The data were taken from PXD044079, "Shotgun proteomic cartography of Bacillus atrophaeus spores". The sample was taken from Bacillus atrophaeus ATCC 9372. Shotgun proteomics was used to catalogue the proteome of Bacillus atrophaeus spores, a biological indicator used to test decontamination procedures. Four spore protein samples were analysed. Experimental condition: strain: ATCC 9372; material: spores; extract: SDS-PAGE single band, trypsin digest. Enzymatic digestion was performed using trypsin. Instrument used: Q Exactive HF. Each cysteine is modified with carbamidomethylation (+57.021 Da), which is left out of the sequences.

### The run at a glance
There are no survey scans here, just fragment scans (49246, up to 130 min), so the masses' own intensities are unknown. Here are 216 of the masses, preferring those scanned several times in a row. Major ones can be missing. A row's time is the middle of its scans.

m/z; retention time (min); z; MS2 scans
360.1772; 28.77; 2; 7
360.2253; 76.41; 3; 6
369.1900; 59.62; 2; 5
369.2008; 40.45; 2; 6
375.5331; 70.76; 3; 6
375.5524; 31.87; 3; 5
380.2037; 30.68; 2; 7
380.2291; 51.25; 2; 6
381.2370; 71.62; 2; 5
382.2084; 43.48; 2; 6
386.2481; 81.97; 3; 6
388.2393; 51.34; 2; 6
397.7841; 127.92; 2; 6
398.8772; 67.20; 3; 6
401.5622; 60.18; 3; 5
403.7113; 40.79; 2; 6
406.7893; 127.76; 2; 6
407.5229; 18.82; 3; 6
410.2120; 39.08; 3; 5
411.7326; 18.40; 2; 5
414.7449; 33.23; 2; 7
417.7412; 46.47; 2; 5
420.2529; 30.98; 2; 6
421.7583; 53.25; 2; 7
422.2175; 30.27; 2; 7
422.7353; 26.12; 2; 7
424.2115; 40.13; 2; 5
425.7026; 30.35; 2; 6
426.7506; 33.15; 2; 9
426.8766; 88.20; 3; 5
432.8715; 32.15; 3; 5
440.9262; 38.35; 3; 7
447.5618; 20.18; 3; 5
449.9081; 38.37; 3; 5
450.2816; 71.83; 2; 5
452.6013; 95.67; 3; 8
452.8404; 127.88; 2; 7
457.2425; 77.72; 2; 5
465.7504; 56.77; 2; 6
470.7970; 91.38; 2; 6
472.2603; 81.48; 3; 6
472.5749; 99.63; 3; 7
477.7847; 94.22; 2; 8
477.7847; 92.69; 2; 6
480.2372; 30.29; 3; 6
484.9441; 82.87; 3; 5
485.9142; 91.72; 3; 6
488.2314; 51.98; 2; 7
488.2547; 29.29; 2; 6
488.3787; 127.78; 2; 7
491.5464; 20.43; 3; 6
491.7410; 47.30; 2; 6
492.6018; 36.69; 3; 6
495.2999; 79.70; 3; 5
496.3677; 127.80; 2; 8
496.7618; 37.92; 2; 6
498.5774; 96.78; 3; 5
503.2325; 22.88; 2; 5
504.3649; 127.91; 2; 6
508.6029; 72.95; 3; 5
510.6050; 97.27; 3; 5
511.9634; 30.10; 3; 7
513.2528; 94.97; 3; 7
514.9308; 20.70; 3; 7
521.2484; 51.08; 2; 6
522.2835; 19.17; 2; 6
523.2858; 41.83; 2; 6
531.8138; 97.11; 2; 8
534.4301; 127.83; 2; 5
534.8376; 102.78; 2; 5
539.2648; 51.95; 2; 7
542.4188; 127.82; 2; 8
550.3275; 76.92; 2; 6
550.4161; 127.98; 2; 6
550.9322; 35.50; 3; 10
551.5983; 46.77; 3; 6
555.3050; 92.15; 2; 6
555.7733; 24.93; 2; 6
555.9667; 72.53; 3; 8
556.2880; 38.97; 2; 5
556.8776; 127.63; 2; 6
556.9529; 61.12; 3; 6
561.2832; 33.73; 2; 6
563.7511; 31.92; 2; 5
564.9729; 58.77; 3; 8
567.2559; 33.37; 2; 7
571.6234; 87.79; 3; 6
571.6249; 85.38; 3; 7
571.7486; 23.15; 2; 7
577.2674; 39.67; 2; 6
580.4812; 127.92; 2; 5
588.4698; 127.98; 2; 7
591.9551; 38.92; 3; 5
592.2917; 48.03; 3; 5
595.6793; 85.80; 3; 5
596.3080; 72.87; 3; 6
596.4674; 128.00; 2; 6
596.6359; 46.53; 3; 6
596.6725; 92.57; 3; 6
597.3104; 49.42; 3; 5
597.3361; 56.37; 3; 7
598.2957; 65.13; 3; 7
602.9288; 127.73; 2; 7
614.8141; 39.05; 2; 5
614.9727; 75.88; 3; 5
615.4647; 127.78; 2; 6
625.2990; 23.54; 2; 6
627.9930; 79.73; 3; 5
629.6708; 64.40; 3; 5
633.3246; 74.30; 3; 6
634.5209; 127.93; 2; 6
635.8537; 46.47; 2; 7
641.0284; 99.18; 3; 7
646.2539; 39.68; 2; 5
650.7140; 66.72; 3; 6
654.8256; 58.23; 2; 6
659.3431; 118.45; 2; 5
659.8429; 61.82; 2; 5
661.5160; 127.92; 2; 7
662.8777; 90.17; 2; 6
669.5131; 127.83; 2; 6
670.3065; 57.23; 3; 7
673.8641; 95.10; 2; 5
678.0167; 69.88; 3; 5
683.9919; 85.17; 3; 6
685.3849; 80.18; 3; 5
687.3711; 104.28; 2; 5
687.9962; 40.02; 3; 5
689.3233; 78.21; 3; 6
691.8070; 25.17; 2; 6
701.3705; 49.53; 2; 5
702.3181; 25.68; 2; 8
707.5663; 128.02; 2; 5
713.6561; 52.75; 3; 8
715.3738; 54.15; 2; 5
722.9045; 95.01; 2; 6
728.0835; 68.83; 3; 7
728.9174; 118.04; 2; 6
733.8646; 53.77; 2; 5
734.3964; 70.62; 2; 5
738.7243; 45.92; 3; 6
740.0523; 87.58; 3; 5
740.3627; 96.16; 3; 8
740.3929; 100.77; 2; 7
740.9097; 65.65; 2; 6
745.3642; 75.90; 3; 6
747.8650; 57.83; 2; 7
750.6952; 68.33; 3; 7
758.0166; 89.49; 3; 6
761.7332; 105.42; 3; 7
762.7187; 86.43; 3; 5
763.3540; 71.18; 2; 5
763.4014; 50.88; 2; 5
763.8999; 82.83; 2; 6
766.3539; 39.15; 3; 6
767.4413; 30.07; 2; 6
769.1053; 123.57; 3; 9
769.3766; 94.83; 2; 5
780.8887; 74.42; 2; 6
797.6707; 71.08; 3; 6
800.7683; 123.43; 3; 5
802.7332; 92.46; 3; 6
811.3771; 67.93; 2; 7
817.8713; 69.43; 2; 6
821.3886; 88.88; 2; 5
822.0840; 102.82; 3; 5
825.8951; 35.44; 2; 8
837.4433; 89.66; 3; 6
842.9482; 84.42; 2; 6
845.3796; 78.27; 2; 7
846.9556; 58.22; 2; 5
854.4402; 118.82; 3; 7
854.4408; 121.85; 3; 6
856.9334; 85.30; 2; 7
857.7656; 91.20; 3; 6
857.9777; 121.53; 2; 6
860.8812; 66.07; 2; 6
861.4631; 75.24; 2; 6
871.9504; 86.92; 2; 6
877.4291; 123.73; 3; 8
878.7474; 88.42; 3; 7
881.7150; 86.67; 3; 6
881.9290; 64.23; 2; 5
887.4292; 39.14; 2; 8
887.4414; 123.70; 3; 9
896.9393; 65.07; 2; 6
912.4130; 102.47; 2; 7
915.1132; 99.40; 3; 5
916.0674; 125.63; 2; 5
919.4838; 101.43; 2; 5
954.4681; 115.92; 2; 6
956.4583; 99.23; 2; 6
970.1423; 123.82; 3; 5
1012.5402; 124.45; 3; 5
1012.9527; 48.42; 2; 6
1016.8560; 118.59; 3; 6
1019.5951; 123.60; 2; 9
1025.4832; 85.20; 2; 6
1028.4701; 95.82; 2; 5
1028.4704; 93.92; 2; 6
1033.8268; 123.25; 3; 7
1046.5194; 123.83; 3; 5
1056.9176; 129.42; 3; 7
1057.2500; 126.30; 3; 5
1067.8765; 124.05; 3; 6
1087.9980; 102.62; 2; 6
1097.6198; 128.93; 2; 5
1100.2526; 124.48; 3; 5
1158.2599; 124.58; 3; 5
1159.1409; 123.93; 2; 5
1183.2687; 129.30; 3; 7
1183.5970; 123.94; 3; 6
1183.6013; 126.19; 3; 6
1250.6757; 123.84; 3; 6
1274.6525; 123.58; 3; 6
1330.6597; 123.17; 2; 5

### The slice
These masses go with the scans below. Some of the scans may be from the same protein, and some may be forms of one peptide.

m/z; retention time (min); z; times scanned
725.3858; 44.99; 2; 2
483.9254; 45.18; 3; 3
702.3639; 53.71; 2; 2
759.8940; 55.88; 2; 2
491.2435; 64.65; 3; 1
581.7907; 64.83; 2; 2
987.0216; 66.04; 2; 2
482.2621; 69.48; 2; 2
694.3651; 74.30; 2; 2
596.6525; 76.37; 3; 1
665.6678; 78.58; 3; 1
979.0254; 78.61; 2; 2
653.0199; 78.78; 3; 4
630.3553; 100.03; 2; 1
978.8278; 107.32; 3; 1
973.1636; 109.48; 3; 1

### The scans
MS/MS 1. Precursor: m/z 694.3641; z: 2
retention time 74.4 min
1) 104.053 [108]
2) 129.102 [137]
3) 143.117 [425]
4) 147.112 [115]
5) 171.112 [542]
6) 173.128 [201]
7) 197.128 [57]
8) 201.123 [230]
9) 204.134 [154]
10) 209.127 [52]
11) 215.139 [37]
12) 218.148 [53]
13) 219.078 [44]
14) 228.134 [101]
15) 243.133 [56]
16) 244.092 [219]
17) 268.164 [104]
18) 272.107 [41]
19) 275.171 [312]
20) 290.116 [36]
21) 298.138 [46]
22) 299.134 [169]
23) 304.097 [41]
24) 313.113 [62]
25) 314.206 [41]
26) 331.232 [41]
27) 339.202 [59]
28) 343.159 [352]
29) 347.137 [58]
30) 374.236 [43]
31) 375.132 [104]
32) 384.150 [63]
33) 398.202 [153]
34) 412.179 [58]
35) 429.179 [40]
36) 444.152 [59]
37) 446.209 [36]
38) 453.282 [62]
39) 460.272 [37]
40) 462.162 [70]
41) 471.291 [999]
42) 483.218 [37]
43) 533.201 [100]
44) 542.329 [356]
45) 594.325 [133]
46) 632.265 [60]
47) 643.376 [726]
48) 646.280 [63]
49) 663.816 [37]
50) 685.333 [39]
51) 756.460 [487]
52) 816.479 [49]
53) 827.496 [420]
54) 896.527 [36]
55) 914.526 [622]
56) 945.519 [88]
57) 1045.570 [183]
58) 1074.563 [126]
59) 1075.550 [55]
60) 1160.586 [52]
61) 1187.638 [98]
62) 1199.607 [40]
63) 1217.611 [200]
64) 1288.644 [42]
Interpretation: VAGDMSAITAPVAGK (near certain, 99%)
From: YhbJ (BATR1942_02100, A0ABN3Z641)
Peaks accounted for: 471.291 -> y5, 643.376 -> y7, 914.526 -> y10, 171.112 -> b2, 756.460 -> y8, 143.117 -> a2, 827.496 -> y9, 542.329 -> y6, 343.159 -> b4, 275.171 -> y3, 244.092 -> internal AGD, 1217.611 -> y13, 1045.570 -> y11, 204.134 -> y2, 129.102 -> y1-H2O, 147.112 -> y1, 104.053 -> immonium M, 375.132 -> internal AGDM, 268.164 -> internal APV, 228.134 -> b3, 632.265 -> b7, 339.202 -> internal APVA, 197.128 -> internal PV, 1160.586 -> y12, 219.078 -> internal MS, 374.236 -> y4, 1288.644 -> y14, 272.107 -> internal MSA-H2O, 304.097 -> internal GDM, 1199.607 -> y13-H2O, 215.139 -> internal IT, 896.527 -> y10-H2O, 290.116 -> internal MSA
Apparently also in the isolation window: SLLEEDKIELAK (2+), giving 201.123 -> b2, 218.148 -> y2, 314.206 -> b3, 331.232 -> y3, 460.272 -> y4, 816.479 -> y7, 945.519 -> y8, 1074.563 -> y9

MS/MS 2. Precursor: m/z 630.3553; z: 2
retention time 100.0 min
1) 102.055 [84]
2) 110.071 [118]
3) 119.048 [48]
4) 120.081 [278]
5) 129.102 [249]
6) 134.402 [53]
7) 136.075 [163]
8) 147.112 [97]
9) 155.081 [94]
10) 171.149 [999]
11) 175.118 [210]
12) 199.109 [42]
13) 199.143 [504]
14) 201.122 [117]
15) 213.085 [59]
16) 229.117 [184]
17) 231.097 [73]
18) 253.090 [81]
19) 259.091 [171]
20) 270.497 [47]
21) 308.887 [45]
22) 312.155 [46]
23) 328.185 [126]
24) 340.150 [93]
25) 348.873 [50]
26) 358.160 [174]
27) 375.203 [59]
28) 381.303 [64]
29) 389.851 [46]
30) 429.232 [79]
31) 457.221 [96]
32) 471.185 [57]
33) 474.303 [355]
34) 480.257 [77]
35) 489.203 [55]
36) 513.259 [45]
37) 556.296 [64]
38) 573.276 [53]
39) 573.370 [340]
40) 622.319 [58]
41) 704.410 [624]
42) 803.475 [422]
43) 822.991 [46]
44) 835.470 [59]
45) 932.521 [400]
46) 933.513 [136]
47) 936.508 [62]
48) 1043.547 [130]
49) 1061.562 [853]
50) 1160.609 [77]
Interpretation: VVEEVMVSVLR (near certain, 99%)
From: tRNA modification GTPase MnmE (trmE, A0ABM5M3E9)
Peaks accounted for: 171.149 -> a2, 1061.562 -> y9, 704.410 -> y6, 199.143 -> b2, 803.475 -> y7, 932.521 -> y8, 474.303 -> y4, 573.370 -> y5, 175.118 -> y1, 229.117 -> internal VE, 358.160 -> internal VEE, 259.091 -> internal EE, 1043.547 -> y9-H2O, 328.185 -> b3, 201.122 -> internal VE-CO, 340.150 -> internal VEE-H2O, 102.055 -> immonium E, 231.097 -> internal EE-CO, 556.296 -> b5, 489.203 -> internal EEVM

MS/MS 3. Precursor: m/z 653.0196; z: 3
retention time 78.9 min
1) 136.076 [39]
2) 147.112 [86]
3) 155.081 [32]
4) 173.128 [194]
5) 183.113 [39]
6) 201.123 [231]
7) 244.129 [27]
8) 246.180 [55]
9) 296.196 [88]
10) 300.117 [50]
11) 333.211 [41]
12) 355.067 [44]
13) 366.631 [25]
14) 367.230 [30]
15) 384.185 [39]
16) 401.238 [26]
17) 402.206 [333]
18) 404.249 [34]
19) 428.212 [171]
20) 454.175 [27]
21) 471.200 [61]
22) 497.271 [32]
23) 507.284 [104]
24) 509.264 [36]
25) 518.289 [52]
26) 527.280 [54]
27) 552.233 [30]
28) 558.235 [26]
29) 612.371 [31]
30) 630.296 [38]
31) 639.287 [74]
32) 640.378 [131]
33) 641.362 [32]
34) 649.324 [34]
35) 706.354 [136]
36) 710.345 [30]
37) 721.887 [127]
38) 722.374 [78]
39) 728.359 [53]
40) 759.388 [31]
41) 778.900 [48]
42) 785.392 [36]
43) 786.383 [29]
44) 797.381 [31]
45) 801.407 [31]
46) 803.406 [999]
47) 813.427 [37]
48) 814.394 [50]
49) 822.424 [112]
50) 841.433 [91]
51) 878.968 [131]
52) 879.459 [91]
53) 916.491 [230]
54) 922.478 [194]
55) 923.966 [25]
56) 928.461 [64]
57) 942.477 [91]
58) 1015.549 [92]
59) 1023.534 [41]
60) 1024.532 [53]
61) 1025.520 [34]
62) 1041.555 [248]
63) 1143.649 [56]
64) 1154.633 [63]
Interpretation: ISISNPSDKVLPGMNASVK (near certain, 99%)
From: YhbJ (BATR1942_02100, A0ABN3Z641)
Peaks accounted for: 803.406 -> y8, 402.206 -> y8 2+, 1041.555 -> b10, 201.123 -> b2, 916.491 -> y9, 173.128 -> a2, 922.478 -> y18 2+, 428.212 -> internal PSDK, 706.354 -> y7, 878.968 -> y17 2+, 721.887 -> y14 2+, 822.424 -> y16 2+, 1015.549 -> y10, 942.477 -> b9, 296.196 -> b3-H2O, 147.112 -> y1, 1154.633 -> b11, 471.200 -> internal PGMNA, 1143.649 -> y11, 246.180 -> y2, 527.280 -> internal PSDKV, 1024.532 -> b10-NH3, 518.289 -> y5, 814.394 -> b8, 300.117 -> internal PSD, 778.900 -> y15 2+, 333.211 -> y3, 1023.534 -> b10-H2O, 183.113 -> b2-H2O, 813.427 -> y16-H2O 2+, 785.392 -> y8-H2O, 649.324 -> y6, 404.249 -> y4, 497.271 -> b5-H2O, 155.081 -> internal PG, 367.230 -> internal VLPG, 786.383 -> y8-NH3, 244.129 -> internal DK, 558.235 -> internal PGMNAS, 401.238 -> b4

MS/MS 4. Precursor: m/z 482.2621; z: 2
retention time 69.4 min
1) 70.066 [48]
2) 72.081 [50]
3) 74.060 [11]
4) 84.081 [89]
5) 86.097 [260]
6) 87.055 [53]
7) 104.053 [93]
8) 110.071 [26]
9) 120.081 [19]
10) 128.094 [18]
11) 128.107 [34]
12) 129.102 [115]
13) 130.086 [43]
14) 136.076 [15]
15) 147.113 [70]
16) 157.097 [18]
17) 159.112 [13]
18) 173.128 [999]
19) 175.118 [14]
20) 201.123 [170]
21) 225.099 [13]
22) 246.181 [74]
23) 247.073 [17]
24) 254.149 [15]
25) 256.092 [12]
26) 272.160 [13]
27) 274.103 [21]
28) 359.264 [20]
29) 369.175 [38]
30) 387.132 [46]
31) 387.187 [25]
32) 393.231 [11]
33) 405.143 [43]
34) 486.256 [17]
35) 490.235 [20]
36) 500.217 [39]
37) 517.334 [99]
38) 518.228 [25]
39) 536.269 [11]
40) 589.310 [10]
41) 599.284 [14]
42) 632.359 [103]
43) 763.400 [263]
Interpretation: SIMDGTIVK (near certain, 99%)
From: YhbJ (BATR1942_02100, A0ABN3Z641)
Peaks accounted for: 173.128 -> a2, 763.400 -> y7, 86.097 -> immonium L/I, 201.123 -> b2, 129.102 -> y1-H2O, 632.359 -> y6, 517.334 -> y5, 104.053 -> immonium M, 84.081 -> immonium K-NH3, 246.181 -> y2, 147.113 -> y1, 72.081 -> immonium V, 405.143 -> internal MDGT, 130.086 -> y1-NH3, 387.187 -> internal DGTI, 274.103 -> internal DGT, 359.264 -> y3, 247.073 -> internal MD, 254.149 -> internal GTI-H2O, 272.160 -> internal GTI, 256.092 -> internal DGT-H2O, 74.060 -> immonium T

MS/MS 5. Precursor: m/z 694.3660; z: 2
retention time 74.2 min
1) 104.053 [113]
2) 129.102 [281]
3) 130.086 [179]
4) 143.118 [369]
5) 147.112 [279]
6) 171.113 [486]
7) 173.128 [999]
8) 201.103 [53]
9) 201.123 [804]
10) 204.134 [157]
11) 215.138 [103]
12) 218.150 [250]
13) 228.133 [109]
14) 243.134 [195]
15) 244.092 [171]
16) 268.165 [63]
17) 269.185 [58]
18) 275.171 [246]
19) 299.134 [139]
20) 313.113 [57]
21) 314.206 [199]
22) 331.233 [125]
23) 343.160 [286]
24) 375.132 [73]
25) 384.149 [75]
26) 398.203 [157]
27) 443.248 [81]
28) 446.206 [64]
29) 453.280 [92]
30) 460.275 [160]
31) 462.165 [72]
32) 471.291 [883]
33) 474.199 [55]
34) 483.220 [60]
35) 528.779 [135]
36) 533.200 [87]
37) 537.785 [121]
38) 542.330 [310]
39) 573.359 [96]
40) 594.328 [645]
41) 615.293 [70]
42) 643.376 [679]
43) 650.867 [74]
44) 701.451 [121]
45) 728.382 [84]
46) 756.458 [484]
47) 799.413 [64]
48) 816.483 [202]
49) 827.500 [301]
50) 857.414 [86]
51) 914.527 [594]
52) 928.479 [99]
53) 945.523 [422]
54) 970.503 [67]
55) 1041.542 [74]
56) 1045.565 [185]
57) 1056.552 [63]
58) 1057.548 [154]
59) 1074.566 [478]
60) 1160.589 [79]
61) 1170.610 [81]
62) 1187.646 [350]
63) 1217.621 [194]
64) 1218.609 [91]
Same precursor as scan 1 and at about the same time. Recurring here: scan 1's y6, y7, y8, y9, y10, y11, y12 and y13.
Interpretation: VAGDMSAITAPVAGK (near certain, 99%)
From: YhbJ (BATR1942_02100, A0ABN3Z641)
Peaks accounted for: 471.291 -> y5, 643.376 -> y7, 914.527 -> y10, 171.113 -> b2, 756.458 -> y8, 143.118 -> a2, 542.330 -> y6, 827.500 -> y9, 343.160 -> b4, 129.102 -> y1-H2O, 147.112 -> y1, 275.171 -> y3, 1217.621 -> y13, 1045.565 -> y11, 130.086 -> y1-NH3, 244.092 -> internal AGD, 204.134 -> y2, 104.053 -> immonium M, 228.133 -> b3, 215.138 -> internal IT, 1160.589 -> y12, 375.132 -> internal AGDM, 446.206 -> a5, 268.165 -> internal APV, 474.199 -> b5
Apparently also in the isolation window: SLLEEDKIELAK (2+), giving 201.123 -> b2, 218.150 -> y2, 314.206 -> b3, 331.233 -> y3, 443.248 -> b4, 460.275 -> y4, 573.359 -> y5, 701.451 -> y6, 816.483 -> y7, 945.523 -> y8, 1074.566 -> y9, 1187.646 -> y10

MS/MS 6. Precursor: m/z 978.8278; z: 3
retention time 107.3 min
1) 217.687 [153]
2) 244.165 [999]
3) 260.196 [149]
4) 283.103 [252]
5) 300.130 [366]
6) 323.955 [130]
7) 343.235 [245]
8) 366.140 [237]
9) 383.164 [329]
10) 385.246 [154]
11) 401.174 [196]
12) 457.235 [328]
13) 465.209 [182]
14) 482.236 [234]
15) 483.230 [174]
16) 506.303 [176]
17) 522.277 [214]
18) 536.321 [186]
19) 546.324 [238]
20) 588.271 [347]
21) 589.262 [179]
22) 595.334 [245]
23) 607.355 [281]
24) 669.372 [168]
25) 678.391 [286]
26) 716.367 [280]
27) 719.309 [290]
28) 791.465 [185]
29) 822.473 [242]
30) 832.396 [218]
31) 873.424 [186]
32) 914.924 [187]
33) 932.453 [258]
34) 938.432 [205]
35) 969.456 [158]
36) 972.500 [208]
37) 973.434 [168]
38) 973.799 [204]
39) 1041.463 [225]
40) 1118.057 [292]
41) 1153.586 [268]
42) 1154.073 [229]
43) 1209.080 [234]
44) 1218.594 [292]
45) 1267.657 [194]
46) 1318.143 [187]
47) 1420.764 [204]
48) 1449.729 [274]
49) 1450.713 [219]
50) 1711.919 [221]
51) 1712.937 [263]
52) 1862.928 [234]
Interpretation: NGQTVQAGTTIAQTIDM[Oxidation]DHLYITANIK at M+1 (very likely, 85%)
From: YhbJ (BATR1942_02100, A0ABN3Z641)
Peaks accounted for: 300.130 -> b3, 383.164 -> b4-H2O, 1118.057 -> y20 2+, 1153.586 -> y21 2+, 283.103 -> b3-NH3, 822.473 -> y7, 546.324 -> y5, 1862.928 -> y16, 482.236 -> b5-H2O, 972.500 -> precursor-H2O 3+, 401.174 -> b4, 260.196 -> y2

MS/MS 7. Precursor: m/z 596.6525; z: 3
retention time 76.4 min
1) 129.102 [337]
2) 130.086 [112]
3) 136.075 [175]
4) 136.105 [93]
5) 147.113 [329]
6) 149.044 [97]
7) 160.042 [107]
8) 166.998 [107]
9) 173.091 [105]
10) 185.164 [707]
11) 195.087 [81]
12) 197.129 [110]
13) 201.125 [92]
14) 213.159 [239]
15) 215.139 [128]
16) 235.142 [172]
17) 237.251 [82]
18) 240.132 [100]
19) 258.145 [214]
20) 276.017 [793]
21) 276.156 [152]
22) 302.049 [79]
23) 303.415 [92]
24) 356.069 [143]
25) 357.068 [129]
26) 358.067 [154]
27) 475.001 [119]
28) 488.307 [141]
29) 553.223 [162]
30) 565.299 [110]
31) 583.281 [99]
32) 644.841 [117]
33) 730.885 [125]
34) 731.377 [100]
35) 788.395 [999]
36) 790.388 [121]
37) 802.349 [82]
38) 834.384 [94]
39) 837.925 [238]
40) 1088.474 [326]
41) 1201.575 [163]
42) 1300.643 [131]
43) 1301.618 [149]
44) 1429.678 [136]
Interpretation: LVDTAGIRETEDIVEK (very likely, 90%)
From: tRNA modification GTPase MnmE (trmE, A0ABM5M3E9)
Peaks accounted for: 788.395 -> y14 2+, 185.164 -> a2, 129.102 -> y1-H2O, 147.113 -> y1, 213.159 -> b2, 837.925 -> y15 2+, 258.145 -> y2-H2O, 276.156 -> y2, 488.307 -> y4, 1300.643 -> b12, 730.885 -> y13 2+, 644.841 -> y11 2+, 130.086 -> y1-NH3, 173.091 -> internal TA

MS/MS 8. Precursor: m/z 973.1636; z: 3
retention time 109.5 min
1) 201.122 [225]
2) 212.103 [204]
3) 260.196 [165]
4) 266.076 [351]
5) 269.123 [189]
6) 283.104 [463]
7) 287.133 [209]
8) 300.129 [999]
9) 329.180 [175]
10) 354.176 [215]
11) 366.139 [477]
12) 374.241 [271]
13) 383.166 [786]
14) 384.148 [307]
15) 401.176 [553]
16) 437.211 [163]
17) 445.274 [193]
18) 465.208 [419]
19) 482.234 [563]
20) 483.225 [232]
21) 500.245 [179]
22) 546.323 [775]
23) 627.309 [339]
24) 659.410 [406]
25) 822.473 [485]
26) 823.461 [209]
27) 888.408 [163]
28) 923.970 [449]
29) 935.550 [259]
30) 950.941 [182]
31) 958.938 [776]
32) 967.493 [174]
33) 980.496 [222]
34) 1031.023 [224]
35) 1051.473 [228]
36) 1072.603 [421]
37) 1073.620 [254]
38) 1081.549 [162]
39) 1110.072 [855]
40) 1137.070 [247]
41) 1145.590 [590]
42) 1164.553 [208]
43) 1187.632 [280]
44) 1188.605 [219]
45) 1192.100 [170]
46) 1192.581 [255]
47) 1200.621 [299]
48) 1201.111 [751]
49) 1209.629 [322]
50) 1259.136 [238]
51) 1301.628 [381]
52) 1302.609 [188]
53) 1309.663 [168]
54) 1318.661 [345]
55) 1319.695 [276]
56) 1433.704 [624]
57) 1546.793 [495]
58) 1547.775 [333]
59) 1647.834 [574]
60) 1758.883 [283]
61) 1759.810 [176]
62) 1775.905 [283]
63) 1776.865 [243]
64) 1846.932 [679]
Interpretation: NGQTVQAGTTIAQTIDMDHLYITANIK (near certain, 99%)
From: YhbJ (BATR1942_02100, A0ABN3Z641)
Peaks accounted for: 300.129 -> b3, 1110.072 -> y20 2+, 383.166 -> b4-H2O, 546.323 -> y5, 1201.111 -> y22-NH3 2+, 1846.932 -> y16, 1433.704 -> y12, 1145.590 -> y21 2+, 1647.834 -> y14, 482.234 -> b5-H2O, 401.176 -> b4, 1546.793 -> y13, 822.473 -> y7, 283.104 -> b3-NH3, 923.970 -> y16 2+, 1072.603 -> y9, 659.410 -> y6, 1318.661 -> y11, 1209.629 -> y22 2+, 384.148 -> b4-NH3, 1200.621 -> y22-H2O 2+, 1758.883 -> y15-NH3, 1775.905 -> y15, 1187.632 -> y10, 374.241 -> y3, 935.550 -> y8, 1137.070 -> y21-NH3 2+, 1259.136 -> y23 2+, 483.225 -> b5-NH3, 201.122 -> internal TV, 1031.023 -> y18 2+, 980.496 -> y17 2+, 287.133 -> internal GQT, 445.274 -> y4, 269.123 -> internal GQT-H2O, 500.245 -> b5, 329.180 -> internal QTV, 967.493 -> precursor-NH3 3+, 1309.663 -> y24 2+, 260.196 -> y2, 1081.549 -> y19 2+

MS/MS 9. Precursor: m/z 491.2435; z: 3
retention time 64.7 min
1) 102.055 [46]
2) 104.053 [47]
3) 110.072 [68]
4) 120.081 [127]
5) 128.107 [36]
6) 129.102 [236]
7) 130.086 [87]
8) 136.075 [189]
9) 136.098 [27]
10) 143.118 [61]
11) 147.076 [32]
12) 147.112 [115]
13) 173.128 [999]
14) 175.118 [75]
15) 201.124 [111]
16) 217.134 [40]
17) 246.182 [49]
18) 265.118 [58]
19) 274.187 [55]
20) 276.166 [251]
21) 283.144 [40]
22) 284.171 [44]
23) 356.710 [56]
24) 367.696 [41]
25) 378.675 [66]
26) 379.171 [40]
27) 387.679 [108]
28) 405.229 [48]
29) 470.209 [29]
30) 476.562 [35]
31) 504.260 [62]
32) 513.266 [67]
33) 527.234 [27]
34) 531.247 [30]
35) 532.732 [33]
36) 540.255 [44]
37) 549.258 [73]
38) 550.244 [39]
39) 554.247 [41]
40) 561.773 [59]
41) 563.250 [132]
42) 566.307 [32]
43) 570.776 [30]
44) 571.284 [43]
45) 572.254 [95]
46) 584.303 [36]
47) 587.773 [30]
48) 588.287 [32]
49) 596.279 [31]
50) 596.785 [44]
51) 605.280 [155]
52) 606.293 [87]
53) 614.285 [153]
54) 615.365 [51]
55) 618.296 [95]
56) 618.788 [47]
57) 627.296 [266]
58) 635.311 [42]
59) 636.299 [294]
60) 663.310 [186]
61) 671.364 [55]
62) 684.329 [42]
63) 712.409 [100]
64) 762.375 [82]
Interpretation: SIMDGTIVKNEVK plus a calcium ion in place of two protons (+37.947 Da), site not determined (toss-up, 40%)
From: YhbJ (BATR1942_02100, A0ABN3Z641), if the peptide is right
Peaks accounted for: 173.128 -> a2, 636.299 -> y11 2+, 627.296 -> y11-H2O 2+, 129.102 -> y1-H2O, 663.310 -> b12 2+, 147.112 -> y1, 201.124 -> b2, 130.086 -> y1-NH3, 513.266 -> y9 2+, 504.260 -> y9-H2O 2+, 561.773 -> y10-H2O 2+, 246.182 -> y2, 104.053 -> immonium M, 684.329 -> y12-NH3 2+, 570.776 -> y10 2+

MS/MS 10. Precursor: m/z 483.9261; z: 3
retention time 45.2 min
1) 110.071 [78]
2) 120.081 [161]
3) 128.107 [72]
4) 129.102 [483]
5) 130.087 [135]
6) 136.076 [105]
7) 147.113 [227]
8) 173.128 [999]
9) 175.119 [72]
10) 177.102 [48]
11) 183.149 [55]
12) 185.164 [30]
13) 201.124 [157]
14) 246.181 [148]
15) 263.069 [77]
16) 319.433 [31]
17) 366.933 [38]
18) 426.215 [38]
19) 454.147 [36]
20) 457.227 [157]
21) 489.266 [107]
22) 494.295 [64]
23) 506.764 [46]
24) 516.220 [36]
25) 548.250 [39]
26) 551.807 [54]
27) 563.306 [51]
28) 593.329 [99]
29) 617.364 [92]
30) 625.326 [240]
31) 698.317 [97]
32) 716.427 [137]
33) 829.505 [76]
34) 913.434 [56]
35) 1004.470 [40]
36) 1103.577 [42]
Against scan 4, the neutral mass is about 486.25 Da heavier. Shared peaks include that scan's b2, y1 and y2.
Interpretation: SIM[Oxidation]DGTIVKNEVK (near certain, 99%)
From: YhbJ (BATR1942_02100, A0ABN3Z641)
Peaks accounted for: 173.128 -> a2, 129.102 -> y1-H2O, 625.326 -> y11 2+, 147.113 -> y1, 201.124 -> b2, 246.181 -> y2, 716.427 -> y6, 130.087 -> y1-NH3, 489.266 -> y4, 593.329 -> y11-CH4SO 2+, 617.364 -> y5, 263.069 -> internal M[Oxidation]D, 494.295 -> y9 2+, 551.807 -> y10 2+

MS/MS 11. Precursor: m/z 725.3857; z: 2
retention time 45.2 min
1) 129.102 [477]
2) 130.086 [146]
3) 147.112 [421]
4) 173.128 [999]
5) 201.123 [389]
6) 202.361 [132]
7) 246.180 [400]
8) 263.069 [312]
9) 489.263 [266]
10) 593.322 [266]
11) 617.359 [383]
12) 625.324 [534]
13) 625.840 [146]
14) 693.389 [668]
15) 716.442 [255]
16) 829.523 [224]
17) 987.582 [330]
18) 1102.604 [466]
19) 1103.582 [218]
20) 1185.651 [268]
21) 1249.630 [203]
The same neutral mass as scan 10, in a different charge state and at about the same time. Recurring here: that scan's b2, y1, y2, y4, y5 and y11 2+.
Interpretation: SIM[Oxidation]DGTIVKNEVK (near certain, 99%)
From: YhbJ (BATR1942_02100, A0ABN3Z641)
Peaks accounted for: 173.128 -> a2, 625.324 -> y11 2+, 129.102 -> y1-H2O, 1102.604 -> y10, 147.112 -> y1, 246.180 -> y2, 201.123 -> b2, 617.359 -> y5, 987.582 -> y9, 263.069 -> internal M[Oxidation]D, 489.263 -> y4, 593.322 -> y11-CH4SO 2+, 829.523 -> y7, 1249.630 -> y11, 130.086 -> y1-NH3

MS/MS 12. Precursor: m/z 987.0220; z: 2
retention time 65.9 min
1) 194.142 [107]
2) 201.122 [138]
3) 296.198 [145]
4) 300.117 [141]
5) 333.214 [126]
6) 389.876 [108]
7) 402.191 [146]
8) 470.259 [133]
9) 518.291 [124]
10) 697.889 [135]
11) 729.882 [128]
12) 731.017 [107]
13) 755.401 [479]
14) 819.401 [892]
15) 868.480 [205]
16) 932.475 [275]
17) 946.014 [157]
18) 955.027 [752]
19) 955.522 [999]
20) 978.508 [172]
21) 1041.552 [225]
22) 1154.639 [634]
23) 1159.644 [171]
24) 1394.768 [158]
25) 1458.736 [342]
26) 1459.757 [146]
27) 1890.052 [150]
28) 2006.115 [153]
Relative to scan 3, the neutral mass is about 15.99 Da heavier. The peaks in common include scan 3's b2, b10, b11, y3 and y5. Shifted by that mass, divided by the ion's charge: that scan's y8 to 819.401, y9 to 932.475, y11 to 1159.644, y14 2+ to 729.882.
Interpretation: ISISNPSDKVLPGM[Oxidation]NASVK (very likely, 90%)
From: YhbJ (BATR1942_02100, A0ABN3Z641)
Peaks accounted for: 819.401 -> y8, 1154.639 -> b11, 755.401 -> y8-CH4SO, 1458.736 -> y14, 932.475 -> y9, 1041.552 -> b10, 868.480 -> y9-CH4SO, 978.508 -> precursor-NH3 2+, 1159.644 -> y11, 296.198 -> b3-H2O, 300.117 -> internal PSD, 201.122 -> b2, 729.882 -> y14 2+, 333.214 -> y3, 518.291 -> y5

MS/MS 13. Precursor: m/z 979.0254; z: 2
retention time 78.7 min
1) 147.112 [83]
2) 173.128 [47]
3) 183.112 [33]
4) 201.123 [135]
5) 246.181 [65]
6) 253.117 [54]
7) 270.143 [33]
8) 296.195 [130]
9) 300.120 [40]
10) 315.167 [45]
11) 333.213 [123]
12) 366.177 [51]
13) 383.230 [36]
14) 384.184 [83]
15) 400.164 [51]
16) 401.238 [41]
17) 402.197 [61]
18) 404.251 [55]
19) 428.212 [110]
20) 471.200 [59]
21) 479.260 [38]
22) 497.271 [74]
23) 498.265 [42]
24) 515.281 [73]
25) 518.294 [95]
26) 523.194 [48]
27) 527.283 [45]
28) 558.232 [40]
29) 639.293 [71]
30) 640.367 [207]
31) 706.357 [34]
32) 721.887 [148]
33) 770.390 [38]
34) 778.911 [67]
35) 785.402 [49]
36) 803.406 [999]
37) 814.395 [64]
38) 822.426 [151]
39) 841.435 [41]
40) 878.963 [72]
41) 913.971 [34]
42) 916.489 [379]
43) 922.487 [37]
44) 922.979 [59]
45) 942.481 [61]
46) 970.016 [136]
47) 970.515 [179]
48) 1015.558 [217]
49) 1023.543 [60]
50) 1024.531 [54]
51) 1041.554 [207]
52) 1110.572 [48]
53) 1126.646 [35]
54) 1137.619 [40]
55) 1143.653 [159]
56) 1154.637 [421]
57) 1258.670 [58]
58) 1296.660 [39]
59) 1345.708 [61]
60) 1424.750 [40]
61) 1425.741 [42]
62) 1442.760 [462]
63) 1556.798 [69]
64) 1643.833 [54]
Same neutral mass as scan 3, at another charge and at about the same time. Shared peaks include that scan's y9, y10, y11, y14 2+, y15 2+, y16 2+, y17 2+ and y18 2+.
Interpretation: ISISNPSDKVLPGMNASVK (near certain, 99%)
From: YhbJ (BATR1942_02100, A0ABN3Z641)
Peaks accounted for: 803.406 -> y8, 1442.760 -> y14, 1154.637 -> b11, 916.489 -> y9, 1015.558 -> y10, 1041.554 -> b10, 640.367 -> internal PSDKVL, 970.515 -> precursor-NH3 2+, 1143.653 -> y11, 822.426 -> y16 2+, 721.887 -> y14 2+, 970.016 -> precursor-H2O 2+, 201.123 -> b2, 296.195 -> b3-H2O, 333.213 -> y3, 428.212 -> internal PSDK, 518.294 -> y5, 147.112 -> y1, 497.271 -> b5-H2O, 515.281 -> b5, 878.963 -> y17 2+, 1556.798 -> y15, 778.911 -> y15 2+, 246.181 -> y2, 814.395 -> b8, 402.197 -> internal SISN, 1345.708 -> y13, 942.481 -> b9, 1023.543 -> b10-H2O, 471.200 -> internal PGMNA, 1258.670 -> y12, 404.251 -> y4, 1024.531 -> b10-NH3, 1643.833 -> y16, 400.164 -> internal PGMN, 785.402 -> y8-H2O, 173.128 -> a2, 527.283 -> internal PSDKV, 315.167 -> internal ISN, 1425.741 -> y14-NH3, 401.238 -> b4, 558.232 -> internal PGMNAS, 1424.750 -> y14-H2O, 1137.619 -> b11-NH3, 300.120 -> internal PSD, 770.390 -> y15-NH3 2+, 922.487 -> y18 2+, 383.230 -> b4-H2O, 1126.646 -> a11, 706.357 -> y7, 913.971 -> y18-NH3 2+, 183.112 -> b2-H2O

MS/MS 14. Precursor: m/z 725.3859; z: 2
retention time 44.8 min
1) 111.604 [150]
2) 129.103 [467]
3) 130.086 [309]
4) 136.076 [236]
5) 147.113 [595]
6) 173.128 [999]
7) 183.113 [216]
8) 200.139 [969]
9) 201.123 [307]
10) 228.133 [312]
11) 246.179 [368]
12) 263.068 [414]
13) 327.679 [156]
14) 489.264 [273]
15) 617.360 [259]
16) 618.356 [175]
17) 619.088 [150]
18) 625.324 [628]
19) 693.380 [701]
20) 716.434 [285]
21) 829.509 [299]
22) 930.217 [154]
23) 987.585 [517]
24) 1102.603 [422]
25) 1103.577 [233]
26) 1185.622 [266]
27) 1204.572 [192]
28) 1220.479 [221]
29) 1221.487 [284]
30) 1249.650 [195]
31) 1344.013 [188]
The same precursor as scan 11 and at about the same time. Shared peaks include scan 11's y2, y4, y5, y7, y9, y10, y11 and y11 2+.
Interpretation: SIM[Oxidation]DGTIVKNEVK (near certain, 99%)
From: YhbJ (BATR1942_02100, A0ABN3Z641)
Peaks accounted for: 173.128 -> a2, 693.380 -> precursor-CH4SO 2+, 625.324 -> y11 2+, 147.113 -> y1, 987.585 -> y9, 129.103 -> y1-H2O, 1102.603 -> y10, 263.068 -> internal M[Oxidation]D, 246.179 -> y2, 130.086 -> y1-NH3, 201.123 -> b2, 829.509 -> y7, 716.434 -> y6, 489.264 -> y4, 617.360 -> y5, 183.113 -> b2-H2O, 1249.650 -> y11, 1204.572 -> b11

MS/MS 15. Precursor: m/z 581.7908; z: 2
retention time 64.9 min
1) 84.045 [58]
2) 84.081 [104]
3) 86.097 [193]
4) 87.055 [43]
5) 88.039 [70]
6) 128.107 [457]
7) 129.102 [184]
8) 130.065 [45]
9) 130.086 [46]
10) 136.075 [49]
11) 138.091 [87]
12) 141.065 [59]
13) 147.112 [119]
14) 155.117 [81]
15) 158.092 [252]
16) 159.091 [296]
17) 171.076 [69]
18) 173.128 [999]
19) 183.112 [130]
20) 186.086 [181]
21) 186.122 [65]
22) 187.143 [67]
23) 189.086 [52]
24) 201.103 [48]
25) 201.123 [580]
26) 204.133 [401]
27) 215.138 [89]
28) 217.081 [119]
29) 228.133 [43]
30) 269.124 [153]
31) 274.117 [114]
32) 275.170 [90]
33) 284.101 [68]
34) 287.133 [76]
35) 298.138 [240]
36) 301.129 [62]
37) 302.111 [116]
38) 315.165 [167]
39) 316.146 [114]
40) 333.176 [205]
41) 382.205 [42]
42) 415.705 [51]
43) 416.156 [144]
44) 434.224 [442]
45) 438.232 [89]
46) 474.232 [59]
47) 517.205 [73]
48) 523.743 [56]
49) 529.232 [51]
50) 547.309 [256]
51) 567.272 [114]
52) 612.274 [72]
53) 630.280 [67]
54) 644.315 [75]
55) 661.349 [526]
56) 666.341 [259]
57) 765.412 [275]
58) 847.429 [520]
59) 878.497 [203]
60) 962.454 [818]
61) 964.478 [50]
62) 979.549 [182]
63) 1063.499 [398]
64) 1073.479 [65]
Interpretation: VTDWNLTEGK (near certain, 99%)
From: YhbJ (BATR1942_02100, A0ABN3Z641)
Peaks accounted for: 173.128 -> a2, 962.454 -> y8, 201.123 -> b2, 661.349 -> y6, 847.429 -> y7, 434.224 -> y4, 204.133 -> y2, 1063.499 -> y9, 159.091 -> immonium W, 547.309 -> y5, 298.138 -> b3-H2O, 333.176 -> y3, 86.097 -> immonium L/I, 129.102 -> y1-H2O, 315.165 -> y3-H2O, 416.156 -> internal DWN, 183.112 -> b2-H2O, 217.081 -> internal TD, 147.112 -> y1, 302.111 -> internal DW, 316.146 -> b3, 274.117 -> internal DW-CO, 84.081 -> immonium K-NH3, 215.138 -> internal LT, 517.205 -> internal TDWN, 88.039 -> immonium D, 187.143 -> internal LT-CO, 186.122 -> y2-H2O, 301.129 -> internal WN, 84.045 -> immonium E-H2O, 523.743 -> y9-NH3 2+, 189.086 -> internal TD-CO, 415.705 -> y7-NH3 2+, 130.086 -> y1-NH3, 87.055 -> immonium N, 228.133 -> internal NL

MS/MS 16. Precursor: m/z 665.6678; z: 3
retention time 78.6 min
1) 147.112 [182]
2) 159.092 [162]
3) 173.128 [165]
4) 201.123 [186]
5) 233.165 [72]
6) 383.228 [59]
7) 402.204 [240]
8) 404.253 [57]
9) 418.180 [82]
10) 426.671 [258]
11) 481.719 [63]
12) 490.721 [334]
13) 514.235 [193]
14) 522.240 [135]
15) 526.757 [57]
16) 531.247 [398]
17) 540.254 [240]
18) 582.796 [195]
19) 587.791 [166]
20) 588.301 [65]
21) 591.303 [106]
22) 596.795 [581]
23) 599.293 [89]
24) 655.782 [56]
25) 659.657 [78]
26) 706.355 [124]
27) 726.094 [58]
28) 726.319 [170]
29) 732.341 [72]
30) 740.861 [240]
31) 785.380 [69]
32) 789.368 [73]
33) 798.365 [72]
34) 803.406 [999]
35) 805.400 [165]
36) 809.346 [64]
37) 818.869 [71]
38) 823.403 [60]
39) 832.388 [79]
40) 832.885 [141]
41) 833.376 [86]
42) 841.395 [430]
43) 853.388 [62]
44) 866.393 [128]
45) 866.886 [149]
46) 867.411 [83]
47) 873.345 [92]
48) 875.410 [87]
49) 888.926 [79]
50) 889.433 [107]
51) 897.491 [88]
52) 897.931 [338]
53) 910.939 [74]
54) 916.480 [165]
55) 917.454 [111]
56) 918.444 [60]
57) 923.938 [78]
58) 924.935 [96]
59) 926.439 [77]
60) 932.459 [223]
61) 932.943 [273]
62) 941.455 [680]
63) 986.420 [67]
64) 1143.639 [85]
Against scan 3, this peptide measures about 37.94 Da heavier. Recurring here: scan 3's b2, y1, y4, y7, y8, y8 2+, y9 and y11. Shifted by that mass, divided by the ion's charge: scan 3's y14 2+ to 740.861, y16 2+ to 841.395, y17 2+ to 897.931, y18 2+ to 941.455.
Interpretation: ISISNPSDKVLPGMNASVK with a calcium ion in place of two protons (+37.947 Da) (unlocalised) (very likely, 90%)
From: YhbJ (BATR1942_02100, A0ABN3Z641)
Peaks accounted for: 803.406 -> y8, 941.455 -> y18 2+, 596.795 -> b11 2+, 841.395 -> y16 2+, 531.247 -> b10-H2O 2+, 897.931 -> y17 2+, 490.721 -> b9 2+, 932.943 -> y18-NH3 2+, 540.254 -> b10 2+, 402.204 -> y8 2+, 740.861 -> y14 2+, 932.459 -> y18-H2O 2+, 201.123 -> b2, 147.112 -> y1, 587.791 -> b11-H2O 2+, 173.128 -> a2, 916.480 -> y9, 866.886 -> b17-NH3 2+, 832.885 -> y16-NH3 2+, 866.393 -> b17-H2O 2+, 706.355 -> y7, 889.433 -> y17-NH3 2+, 924.935 -> b18 2+, 875.410 -> b17 2+, 1143.639 -> y11, 832.388 -> y16-H2O 2+, 888.926 -> y17-H2O 2+, 659.657 -> precursor-H2O 3+, 789.368 -> y15-NH3 2+, 732.341 -> y14-NH3 2+, 481.719 -> b9-H2O 2+, 383.228 -> b4-H2O, 404.253 -> y4

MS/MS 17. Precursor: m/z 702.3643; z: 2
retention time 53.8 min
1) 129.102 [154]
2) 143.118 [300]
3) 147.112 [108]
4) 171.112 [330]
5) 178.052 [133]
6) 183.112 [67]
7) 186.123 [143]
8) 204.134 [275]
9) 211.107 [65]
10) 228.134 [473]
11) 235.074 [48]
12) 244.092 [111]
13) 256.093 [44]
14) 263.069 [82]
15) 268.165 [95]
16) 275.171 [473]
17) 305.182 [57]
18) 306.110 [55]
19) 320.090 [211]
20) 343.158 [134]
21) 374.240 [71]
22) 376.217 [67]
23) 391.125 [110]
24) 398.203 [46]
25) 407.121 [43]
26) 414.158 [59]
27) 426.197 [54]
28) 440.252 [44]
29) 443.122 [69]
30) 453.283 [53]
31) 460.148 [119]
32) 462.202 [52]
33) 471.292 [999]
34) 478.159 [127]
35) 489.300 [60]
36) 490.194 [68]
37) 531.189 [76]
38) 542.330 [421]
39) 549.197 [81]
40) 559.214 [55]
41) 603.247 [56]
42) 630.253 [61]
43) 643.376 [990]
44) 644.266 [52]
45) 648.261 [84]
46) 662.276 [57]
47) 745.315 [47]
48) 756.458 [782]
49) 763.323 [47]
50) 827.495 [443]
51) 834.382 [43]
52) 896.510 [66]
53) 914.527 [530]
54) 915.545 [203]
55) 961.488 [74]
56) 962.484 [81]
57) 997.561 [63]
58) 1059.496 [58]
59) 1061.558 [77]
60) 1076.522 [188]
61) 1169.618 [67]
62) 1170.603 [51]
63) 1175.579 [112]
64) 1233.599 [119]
Compared with scan 5, this peptide measures about 16.00 Da heavier. Shared peaks include scan 5's y2, y3, y5, y6, y7, y8, y9 and y10. Shifted by that mass: that scan's b5 to 490.194, y11 to 1061.558, y13 to 1233.599.
Interpretation: VAGDM[Oxidation]SAITAPVAGK (near certain, 99%)
From: YhbJ (BATR1942_02100, A0ABN3Z641)
Peaks accounted for: 471.292 -> y5, 643.376 -> y7, 756.458 -> y8, 914.527 -> y10, 228.134 -> b3, 275.171 -> y3, 827.495 -> y9, 542.330 -> y6, 171.112 -> b2, 143.118 -> a2, 204.134 -> y2, 320.090 -> internal GDM[Oxidation], 129.102 -> y1-H2O, 186.123 -> y2-H2O, 343.158 -> b4, 1233.599 -> y13, 244.092 -> internal AGD, 391.125 -> internal AGDM[Oxidation], 147.112 -> y1, 268.165 -> internal APV, 648.261 -> b7, 263.069 -> internal DM[Oxidation], 1061.558 -> y11, 374.240 -> y4, 490.194 -> b5, 1169.618 -> y13-CH4SO, 896.510 -> y10-H2O, 997.561 -> y11-CH4SO, 630.253 -> b7-H2O, 559.214 -> b6-H2O, 306.110 -> internal M[Oxidation]SA, 426.197 -> b5-CH4SO, 462.202 -> a5, 235.074 -> internal M[Oxidation]S, 407.121 -> internal GDM[Oxidation]S

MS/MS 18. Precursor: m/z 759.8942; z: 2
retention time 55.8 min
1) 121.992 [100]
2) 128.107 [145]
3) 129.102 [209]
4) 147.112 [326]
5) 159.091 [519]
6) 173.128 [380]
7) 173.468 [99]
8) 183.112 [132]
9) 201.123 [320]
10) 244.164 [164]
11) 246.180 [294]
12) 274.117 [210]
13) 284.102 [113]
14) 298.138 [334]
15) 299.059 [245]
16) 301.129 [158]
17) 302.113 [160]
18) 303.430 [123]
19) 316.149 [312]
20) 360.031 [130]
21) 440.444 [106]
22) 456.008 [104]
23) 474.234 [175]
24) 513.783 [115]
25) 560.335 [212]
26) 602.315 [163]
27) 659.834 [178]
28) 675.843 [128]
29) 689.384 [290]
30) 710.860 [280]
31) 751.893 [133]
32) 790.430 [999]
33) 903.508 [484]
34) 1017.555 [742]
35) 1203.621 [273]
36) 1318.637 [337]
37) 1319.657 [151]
Compared with scan 15, this peptide measures about 356.21 Da heavier. Recurring here: that scan's b2, b3 and y1. Moved by the same mass: that scan's y2 to 560.335 (y5 here), y3 to 689.384 (y6 here), y4 to 790.430 (y7 here), y5 to 903.508 (y8 here), y6 to 1017.555 (y9 here).
Interpretation: VTDWNLTEGKEVK (near certain, 99%)
From: YhbJ (BATR1942_02100, A0ABN3Z641)
Peaks accounted for: 790.430 -> y7, 1017.555 -> y9, 159.091 -> immonium W, 903.508 -> y8, 173.128 -> a2, 1318.637 -> y11, 298.138 -> b3-H2O, 147.112 -> y1, 201.123 -> b2, 316.149 -> b3, 246.180 -> y2, 689.384 -> y6, 1203.621 -> y10, 560.335 -> y5, 274.117 -> internal DW-CO, 129.102 -> y1-H2O, 659.834 -> y11 2+, 602.315 -> y10 2+, 302.113 -> internal DW, 301.129 -> internal WN, 183.112 -> b2-H2O

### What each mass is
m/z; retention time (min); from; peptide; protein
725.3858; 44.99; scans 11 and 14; SIM[Oxidation]DGTIVKNEVK; YhbJ (A0ABN3Z641)
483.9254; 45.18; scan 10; SIM[Oxidation]DGTIVKNEVK; YhbJ (A0ABN3Z641)
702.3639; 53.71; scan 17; VAGDM[Oxidation]SAITAPVAGK; YhbJ (A0ABN3Z641)
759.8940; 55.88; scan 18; VTDWNLTEGKEVK; YhbJ (A0ABN3Z641)
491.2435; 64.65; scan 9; SIMDGTIVKNEVK with a calcium ion in place of two protons (+37.947 Da) (unlocalised) (only a guess); YhbJ (A0ABN3Z641), if the peptide is right
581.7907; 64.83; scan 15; VTDWNLTEGK; YhbJ (A0ABN3Z641)
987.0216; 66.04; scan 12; ISISNPSDKVLPGM[Oxidation]NASVK; YhbJ (A0ABN3Z641)
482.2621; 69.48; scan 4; SIMDGTIVK; YhbJ (A0ABN3Z641)
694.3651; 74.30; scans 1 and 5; VAGDMSAITAPVAGK; YhbJ (A0ABN3Z641)
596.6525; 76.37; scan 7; LVDTAGIRETEDIVEK; trmE
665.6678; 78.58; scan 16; ISISNPSDKVLPGMNASVK and a calcium ion in place of two protons (+37.947 Da), position not fixed by the fragments; YhbJ (A0ABN3Z641)
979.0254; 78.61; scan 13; ISISNPSDKVLPGMNASVK; YhbJ (A0ABN3Z641)
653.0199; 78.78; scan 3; ISISNPSDKVLPGMNASVK; YhbJ (A0ABN3Z641)
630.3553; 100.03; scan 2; VVEEVMVSVLR; trmE
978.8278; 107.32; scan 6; NGQTVQAGTTIAQTIDM[Oxidation]DHLYITANIK at M+1; YhbJ (A0ABN3Z641)
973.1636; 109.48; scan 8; NGQTVQAGTTIAQTIDMDHLYITANIK; YhbJ (A0ABN3Z641)

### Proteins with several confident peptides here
- Scans 1, 3, 4, 5, 6, 8, 10, 11, 12, 13, 14, 15, 16, 17 and 18: 7 peptides of YhbJ (BATR1942_02100, A0ABN3Z641). These scans cover residues 42-69, 87-126 and 189-207 of its 210 residues. Scan 9 may belong here too.
- Scans 2 and 7: 2 peptides of tRNA modification GTPase MnmE (trmE, A0ABM5M3E9). These scans cover residues 63-73 and 273-288 of its 459 residues.